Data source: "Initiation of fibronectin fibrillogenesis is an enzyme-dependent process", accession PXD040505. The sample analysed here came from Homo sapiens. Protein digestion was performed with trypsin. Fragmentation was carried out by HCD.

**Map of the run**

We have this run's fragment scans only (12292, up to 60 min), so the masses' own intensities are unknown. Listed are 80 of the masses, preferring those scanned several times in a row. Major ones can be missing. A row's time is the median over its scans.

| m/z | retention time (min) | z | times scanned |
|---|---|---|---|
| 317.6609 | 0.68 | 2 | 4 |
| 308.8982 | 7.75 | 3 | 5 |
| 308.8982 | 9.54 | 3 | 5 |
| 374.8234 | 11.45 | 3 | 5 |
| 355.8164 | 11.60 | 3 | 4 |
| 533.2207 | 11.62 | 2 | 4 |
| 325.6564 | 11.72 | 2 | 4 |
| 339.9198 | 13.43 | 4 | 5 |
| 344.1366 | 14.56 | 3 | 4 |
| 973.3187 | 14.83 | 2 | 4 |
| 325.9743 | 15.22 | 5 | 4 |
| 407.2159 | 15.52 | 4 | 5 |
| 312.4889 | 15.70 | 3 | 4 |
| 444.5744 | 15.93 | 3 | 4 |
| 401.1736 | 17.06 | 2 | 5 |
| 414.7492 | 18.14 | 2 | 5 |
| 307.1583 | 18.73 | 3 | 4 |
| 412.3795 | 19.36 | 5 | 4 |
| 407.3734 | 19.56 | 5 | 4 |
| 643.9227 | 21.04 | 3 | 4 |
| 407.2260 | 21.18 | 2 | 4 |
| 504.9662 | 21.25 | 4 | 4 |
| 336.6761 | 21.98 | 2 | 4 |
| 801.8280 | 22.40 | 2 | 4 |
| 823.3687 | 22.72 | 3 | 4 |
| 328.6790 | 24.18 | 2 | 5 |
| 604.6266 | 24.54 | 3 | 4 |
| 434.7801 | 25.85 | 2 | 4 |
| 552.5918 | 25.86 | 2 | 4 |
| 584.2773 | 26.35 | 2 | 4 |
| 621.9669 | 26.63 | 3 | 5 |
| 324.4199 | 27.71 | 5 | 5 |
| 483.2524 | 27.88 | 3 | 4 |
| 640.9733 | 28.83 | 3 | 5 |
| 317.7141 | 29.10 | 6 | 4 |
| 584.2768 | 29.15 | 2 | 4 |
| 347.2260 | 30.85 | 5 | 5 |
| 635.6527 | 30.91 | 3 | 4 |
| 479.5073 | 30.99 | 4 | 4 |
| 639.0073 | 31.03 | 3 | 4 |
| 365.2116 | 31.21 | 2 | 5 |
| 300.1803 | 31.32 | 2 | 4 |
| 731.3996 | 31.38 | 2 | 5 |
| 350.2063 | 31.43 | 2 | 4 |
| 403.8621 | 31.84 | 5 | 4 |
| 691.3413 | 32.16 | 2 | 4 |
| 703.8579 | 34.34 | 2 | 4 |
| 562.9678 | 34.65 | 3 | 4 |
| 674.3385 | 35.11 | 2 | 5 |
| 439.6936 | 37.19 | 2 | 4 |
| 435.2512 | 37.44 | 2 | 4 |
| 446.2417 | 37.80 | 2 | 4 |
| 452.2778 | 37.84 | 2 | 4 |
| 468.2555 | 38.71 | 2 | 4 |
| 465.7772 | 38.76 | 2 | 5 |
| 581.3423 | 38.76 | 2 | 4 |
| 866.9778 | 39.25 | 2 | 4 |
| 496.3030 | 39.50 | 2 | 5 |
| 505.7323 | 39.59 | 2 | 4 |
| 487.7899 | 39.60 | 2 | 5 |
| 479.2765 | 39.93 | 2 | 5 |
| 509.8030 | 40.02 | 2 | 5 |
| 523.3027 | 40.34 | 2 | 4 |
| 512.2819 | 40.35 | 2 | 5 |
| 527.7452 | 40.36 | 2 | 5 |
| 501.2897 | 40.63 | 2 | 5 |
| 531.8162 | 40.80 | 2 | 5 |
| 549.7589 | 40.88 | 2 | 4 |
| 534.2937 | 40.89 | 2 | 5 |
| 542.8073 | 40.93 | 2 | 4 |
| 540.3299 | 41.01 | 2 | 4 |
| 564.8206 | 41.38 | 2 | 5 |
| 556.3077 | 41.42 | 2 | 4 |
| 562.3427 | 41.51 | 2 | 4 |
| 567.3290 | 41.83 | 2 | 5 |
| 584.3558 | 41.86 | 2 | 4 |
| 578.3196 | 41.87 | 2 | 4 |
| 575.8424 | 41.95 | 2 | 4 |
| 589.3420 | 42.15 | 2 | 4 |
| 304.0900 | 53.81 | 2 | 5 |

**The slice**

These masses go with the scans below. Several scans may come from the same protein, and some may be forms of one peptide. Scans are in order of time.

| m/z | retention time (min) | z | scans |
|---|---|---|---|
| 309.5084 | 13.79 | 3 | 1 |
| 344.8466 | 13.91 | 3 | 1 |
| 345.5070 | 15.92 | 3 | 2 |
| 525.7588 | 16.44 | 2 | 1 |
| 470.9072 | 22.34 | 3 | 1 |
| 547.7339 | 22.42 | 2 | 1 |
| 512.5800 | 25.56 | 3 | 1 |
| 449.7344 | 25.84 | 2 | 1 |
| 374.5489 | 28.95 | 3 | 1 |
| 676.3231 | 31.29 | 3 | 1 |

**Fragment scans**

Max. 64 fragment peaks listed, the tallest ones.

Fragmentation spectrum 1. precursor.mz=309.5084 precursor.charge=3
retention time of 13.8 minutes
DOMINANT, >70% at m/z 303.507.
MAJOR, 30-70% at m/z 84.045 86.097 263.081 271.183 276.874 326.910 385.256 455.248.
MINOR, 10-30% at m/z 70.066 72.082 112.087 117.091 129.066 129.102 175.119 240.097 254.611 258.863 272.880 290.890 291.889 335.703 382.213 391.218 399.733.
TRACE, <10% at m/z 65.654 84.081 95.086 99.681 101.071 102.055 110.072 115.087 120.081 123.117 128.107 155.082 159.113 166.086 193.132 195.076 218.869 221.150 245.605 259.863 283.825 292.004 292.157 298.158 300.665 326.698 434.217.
Candidates, best first:
#1 QQERPIR (98%)
Ion assignments: prec-H2O^3 at 303.507, imm E-H2O at 84.045, y_4^2 at 271.183, y_3 at 385.256, imm L/I at 86.097, y_5^2 at 335.703, y_6-NH3^2 at 391.218, imm P at 70.066, y_1 at 175.119, b_2-NH3 at 240.097, y_6^2 at 399.733, imm R-NH3 at 112.087, y_5-H2O^2 at 326.698, a_1 at 101.071, imm E at 102.055, y_3^2 at 193.132

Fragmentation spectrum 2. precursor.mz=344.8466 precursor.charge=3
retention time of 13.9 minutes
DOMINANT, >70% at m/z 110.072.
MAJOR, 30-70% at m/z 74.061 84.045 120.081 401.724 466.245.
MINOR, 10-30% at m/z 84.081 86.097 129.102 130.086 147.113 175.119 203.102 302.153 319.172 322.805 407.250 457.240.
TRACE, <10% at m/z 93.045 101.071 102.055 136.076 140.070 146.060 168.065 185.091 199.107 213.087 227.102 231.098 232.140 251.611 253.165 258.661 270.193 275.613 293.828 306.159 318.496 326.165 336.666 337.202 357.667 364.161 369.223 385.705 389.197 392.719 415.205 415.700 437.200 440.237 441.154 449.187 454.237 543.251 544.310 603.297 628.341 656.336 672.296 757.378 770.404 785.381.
Candidates, best first:
#1 TQ[+0.9840]EREQIK (90%)
Ion assignments: y_7^2 at 466.245, y_6^2 at 401.724, y_1^2 at 74.061, imm E-H2O at 84.045, imm L/I at 86.097, y_1-H2O at 129.102, y_1 at 147.113, a_2 at 203.102, y_7-H2O^2 at 457.240, imm K-NH3 at 84.081, y_1-NH3 at 130.086, y_6-H2O^2 at 392.719, imm E at 102.055, int EREQ at 543.251, b_2 at 231.098, y_5^2 at 337.202, b_2-H2O at 213.087, imm Q at 101.071

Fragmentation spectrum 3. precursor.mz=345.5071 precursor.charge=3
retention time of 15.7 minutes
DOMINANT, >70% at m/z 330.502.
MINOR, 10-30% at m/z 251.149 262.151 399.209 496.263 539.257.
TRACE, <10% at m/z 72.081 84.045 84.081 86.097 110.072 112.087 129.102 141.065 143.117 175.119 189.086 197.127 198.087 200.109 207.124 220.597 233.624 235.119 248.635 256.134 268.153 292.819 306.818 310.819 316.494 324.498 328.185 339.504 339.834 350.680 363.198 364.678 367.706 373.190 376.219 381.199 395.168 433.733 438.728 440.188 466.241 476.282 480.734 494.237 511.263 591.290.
Candidates, best first: no peptide assigned

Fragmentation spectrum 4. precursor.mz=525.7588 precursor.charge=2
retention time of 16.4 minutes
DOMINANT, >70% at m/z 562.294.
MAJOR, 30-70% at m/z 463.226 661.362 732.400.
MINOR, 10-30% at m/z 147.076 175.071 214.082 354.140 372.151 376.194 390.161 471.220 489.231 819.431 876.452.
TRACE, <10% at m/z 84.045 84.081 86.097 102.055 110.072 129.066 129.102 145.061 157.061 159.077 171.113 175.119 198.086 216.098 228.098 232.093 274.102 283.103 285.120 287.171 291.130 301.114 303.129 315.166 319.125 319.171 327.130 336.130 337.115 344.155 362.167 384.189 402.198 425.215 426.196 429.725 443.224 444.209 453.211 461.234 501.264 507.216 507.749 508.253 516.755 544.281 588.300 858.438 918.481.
Candidates, best first:
#1 SSGSAVVSGGSR (99%)
Ion assignments: y_6 at 562.294, y_5 at 463.226, y_7 at 661.362, y_8 at 732.400, y_10 at 876.452, b_2 at 175.071, b_5-H2O at 372.151, a_2 at 147.076, y_4 at 376.194, b_3-H2O at 214.082, y_9 at 819.431, b_6 at 489.231, b_5 at 390.161, b_6-H2O at 471.220, b_4 at 319.125, b_3 at 232.093, b_4-H2O at 301.114, b_2-H2O at 157.061, int GSA-H2O at 198.086, a_6 at 461.234, int GSAV at 315.166, prec-H2O^2 at 516.755, y_1 at 175.119, int SGSA at 303.129, a_5 at 362.167, int SG at 145.061, int GSA at 216.098, y_10-H2O^2 at 429.725, int AV at 171.113, a_4 at 291.130, int SA at 159.077, y_10-H2O at 858.438, b_7 at 588.300, y_6-H2O at 544.281, y_3 at 319.171

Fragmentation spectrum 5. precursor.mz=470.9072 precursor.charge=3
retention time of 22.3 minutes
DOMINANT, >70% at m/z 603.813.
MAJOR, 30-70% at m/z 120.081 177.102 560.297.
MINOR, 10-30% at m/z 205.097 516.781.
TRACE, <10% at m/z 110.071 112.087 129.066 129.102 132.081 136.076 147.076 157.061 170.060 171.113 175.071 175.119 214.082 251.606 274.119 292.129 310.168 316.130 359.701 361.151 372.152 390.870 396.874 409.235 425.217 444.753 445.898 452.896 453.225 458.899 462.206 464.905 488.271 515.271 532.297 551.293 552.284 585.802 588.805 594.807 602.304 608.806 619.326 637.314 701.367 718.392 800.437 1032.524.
Candidates, best first:
#1 GFSSGSAVVSGGSRR (99%)
Ion assignments: y_13^2 at 603.813, a_2 at 177.102, imm F at 120.081, y_12^2 at 560.297, y_11^2 at 516.781, b_2 at 205.097, y_10^2 at 488.271, y_13-H2O^2 at 594.807, y_1 at 175.119, prec-H2O^3 at 464.905, y_9^2 at 444.753, y_6-NH3 at 602.304, y_6 at 619.326, y_7-NH3 at 701.367, y_8^2 at 409.235, y_7 at 718.392, y_7^2 at 359.701, b_3 at 292.129, y_12-H2O^2 at 551.293, b_3-H2O at 274.119, int SS-CO at 147.076, int SS at 175.071, int SS-H2O at 157.061, y_8-NH3 at 800.437, y_6^2 at 310.168, imm R-NH3 at 112.087, y_5 at 532.297, b_4-H2O at 361.151, y_5-NH3 at 515.271, int AV at 171.113

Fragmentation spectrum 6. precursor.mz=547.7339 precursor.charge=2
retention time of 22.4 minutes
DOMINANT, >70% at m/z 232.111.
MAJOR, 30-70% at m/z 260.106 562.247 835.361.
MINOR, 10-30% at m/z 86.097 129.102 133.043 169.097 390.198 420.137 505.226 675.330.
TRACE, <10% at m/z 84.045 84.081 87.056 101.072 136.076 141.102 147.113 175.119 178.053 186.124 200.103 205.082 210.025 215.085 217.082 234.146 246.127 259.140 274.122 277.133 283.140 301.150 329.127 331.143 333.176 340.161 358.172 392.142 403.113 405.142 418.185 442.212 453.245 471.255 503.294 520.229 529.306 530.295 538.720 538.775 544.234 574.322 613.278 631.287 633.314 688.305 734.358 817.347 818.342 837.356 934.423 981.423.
Candidates, best first:
#1 C[+57.0215]VC[+57.0215]LQ[+0.9840]EER (75%)
Ion assignments: a_2 at 232.111, y_6 at 835.361, y_4 at 562.247, b_2 at 260.106, b_3 at 420.137, imm L/I at 86.097, a_1 at 133.043, y_5 at 675.330, int C[+57.0215]L-CO at 246.127, y_1 at 175.119, y_6-NH3 at 818.342, imm E-H2O at 84.045, y_6-H2O at 817.347, int C[+57.0215]L at 274.122, y_4-H2O at 544.234, a_3 at 392.142, y_7 at 934.423, y_6^2 at 418.185

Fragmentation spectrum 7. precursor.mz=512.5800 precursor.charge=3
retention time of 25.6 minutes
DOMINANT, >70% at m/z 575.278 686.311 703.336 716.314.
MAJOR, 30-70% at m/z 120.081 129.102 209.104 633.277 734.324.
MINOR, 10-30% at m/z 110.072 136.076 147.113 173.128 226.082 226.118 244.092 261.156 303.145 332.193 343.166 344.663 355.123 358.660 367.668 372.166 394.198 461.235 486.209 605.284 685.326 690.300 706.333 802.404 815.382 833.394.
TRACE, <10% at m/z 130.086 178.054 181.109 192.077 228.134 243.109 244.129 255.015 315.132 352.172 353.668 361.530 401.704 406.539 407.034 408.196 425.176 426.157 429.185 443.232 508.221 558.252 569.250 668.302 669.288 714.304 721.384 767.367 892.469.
Candidates, best first:
#1 AHYGGFTVQNEANK (99%)
Ion assignments: b_7-H2O at 716.314, y_6 at 703.336, y_6-NH3 at 686.311, y_5 at 575.278, b_7 at 734.324, b_6 at 633.277, y_1-H2O at 129.102, b_2 at 209.104, imm F at 120.081, y_2 at 261.156, y_3 at 332.193, y_6-H2O at 685.326, y_7 at 802.404, b_3 at 372.166, a_6 at 605.284, b_5 at 486.209, y_4 at 461.235, b_8-H2O at 815.382, y_1 at 147.113, y_6-H2O^2 at 343.166, b_7-H2O^2 at 358.660, imm H at 110.072, b_8 at 833.394, int NE at 244.092, imm Y at 136.076, a_7 at 706.333, int NE-H2O at 226.082, b_7^2 at 367.668, y_5-NH3 at 558.252, int NEA at 315.132, y_2-NH3 at 244.129, int VQ at 228.134, y_1-NH3 at 130.086, b_8-H2O^2 at 408.196, b_4 at 429.185, y_6^2 at 352.172, int QN at 243.109, y_7^2 at 401.704, a_2 at 181.109

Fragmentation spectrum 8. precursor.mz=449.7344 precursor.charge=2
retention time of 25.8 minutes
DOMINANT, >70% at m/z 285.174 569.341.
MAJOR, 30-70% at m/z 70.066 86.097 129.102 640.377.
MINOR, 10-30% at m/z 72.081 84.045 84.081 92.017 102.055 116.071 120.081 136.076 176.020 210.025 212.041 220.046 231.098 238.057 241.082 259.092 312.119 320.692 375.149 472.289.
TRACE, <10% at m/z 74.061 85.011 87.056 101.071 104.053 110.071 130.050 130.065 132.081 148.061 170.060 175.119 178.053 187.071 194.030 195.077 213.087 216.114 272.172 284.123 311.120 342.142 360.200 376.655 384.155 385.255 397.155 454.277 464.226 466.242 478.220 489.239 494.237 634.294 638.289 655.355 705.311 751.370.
Candidates, best first:
#1 EEAPSLRP (99%)
Ion assignments: y_5^2 at 285.174, y_5 at 569.341, imm P at 70.066, imm L/I at 86.097, y_6 at 640.377, y_4 at 472.289, imm E-H2O at 84.045, y_1 at 116.071, b_2 at 259.092, b_2-H2O at 241.082, a_1 at 102.055, a_2 at 231.098, b_3-H2O at 312.119, y_6^2 at 320.692, y_2 at 272.172, y_3 at 385.255, y_4-H2O at 454.277

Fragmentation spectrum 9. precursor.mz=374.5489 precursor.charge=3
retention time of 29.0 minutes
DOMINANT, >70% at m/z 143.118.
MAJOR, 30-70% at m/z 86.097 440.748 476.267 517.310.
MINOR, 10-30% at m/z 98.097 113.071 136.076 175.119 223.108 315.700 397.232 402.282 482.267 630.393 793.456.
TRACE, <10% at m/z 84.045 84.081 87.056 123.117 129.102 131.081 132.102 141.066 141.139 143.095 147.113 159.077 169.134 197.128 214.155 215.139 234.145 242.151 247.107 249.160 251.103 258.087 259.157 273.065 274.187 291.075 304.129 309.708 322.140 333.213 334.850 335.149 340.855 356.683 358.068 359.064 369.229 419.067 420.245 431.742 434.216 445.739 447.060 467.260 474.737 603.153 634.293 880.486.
Candidates, best first:
#1 [+57.0215]-LASYLDKVR (85%)
Ion assignments: a_1 at 143.118, y_7^2 at 440.748, imm L/I at 86.097, y_8^2 at 476.267, y_4 at 517.310, y_5 at 630.393, imm Y at 136.076, y_6^2 at 397.232, int SY-CO at 223.108, y_1 at 175.119, y_3 at 402.282, y_6 at 793.456, y_5^2 at 315.700, a_2 at 214.155, imm K-NH3 at 84.081, int SY at 251.103, y_4^2 at 259.157, int ASY-H2O at 304.129, y_2 at 274.187, int AS at 159.077, int AS-CO at 131.081, y_8-H2O^2 at 467.260, int ASY at 322.140, y_7 at 880.486, y_7-H2O^2 at 431.742, b_2 at 242.151, int AS-H2O at 141.066

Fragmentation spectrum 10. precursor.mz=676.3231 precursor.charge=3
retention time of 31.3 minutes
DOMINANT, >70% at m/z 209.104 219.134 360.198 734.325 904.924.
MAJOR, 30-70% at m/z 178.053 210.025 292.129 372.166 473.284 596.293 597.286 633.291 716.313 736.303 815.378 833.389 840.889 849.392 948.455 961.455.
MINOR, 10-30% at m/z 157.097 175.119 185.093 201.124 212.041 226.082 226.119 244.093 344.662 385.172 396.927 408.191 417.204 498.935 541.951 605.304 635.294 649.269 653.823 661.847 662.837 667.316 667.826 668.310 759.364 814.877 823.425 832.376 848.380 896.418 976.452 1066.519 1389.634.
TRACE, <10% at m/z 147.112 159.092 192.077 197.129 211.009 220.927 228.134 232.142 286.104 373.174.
Against scan 7, this peptide measures about 491.23 Da heavier. Recurring here: scan 7's b_2, b_3, b_7 and b_8. Moved by the same mass: that scan's y_3 to 823.425 (y_7 here), y_5 to 1066.519 (y_9 here).
Candidates, best first:
#1 AHYGGFTVQNEANKYQIS (99%)
Ion assignments: b_7 at 734.325, b_2 at 209.104, y_2 at 219.134, b_16^2 at 904.924, b_7-H2O at 716.313, b_8 at 833.389, b_9 at 961.455, b_3 at 372.166, int YQ at 292.129, b_15^2 at 840.889, b_8-H2O at 815.378, b_8-H2O^2 at 408.191, b_15-NH3^2 at 832.376, y_9 at 1066.519, int NE at 244.093, b_14^2 at 759.364, y_7 at 823.425, y_2-H2O at 201.124, b_13 at 1389.634, int NE-H2O at 226.082, b_16-NH3^2 at 896.418, b_8^2 at 417.204, int VQ at 228.134

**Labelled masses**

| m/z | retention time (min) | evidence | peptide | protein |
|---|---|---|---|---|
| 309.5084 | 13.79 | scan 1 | QQERPIR | FGB |
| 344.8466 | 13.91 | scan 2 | TQ[+0.9840]EREQIK | KRT79 (or a close relative) |
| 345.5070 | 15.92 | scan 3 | unassigned | - |
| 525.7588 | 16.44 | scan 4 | SSGSAVVSGGSR | KRT2 (or a close relative) |
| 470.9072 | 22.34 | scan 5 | GFSSGSAVVSGGSRR | KRT2 (or a close relative) |
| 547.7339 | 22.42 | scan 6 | C[+57.0215]VC[+57.0215]LQ[+0.9840]EER (uncertain) | - |
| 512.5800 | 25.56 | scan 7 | AHYGGFTVQNEANK | FGB |
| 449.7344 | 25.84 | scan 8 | EEAPSLRP | FGB |
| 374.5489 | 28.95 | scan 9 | [+57.0215]-LASYLDKVR | KRT10 (or a close relative) |
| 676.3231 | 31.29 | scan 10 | AHYGGFTVQNEANKYQIS | FGB |

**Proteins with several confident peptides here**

- Scans 1, 7, 8 and 10: 4 peptides of Fibrinogen beta chain (FGB, P02675). These scans cover residues 54-61, 118-124 and 354-371 of its 491 residues.
- Scans 4 and 5: 2 peptides of Keratin, type II cytoskeletal 2 epidermal (KRT2, P35908). These scans cover residues 21-35 of its 639 residues.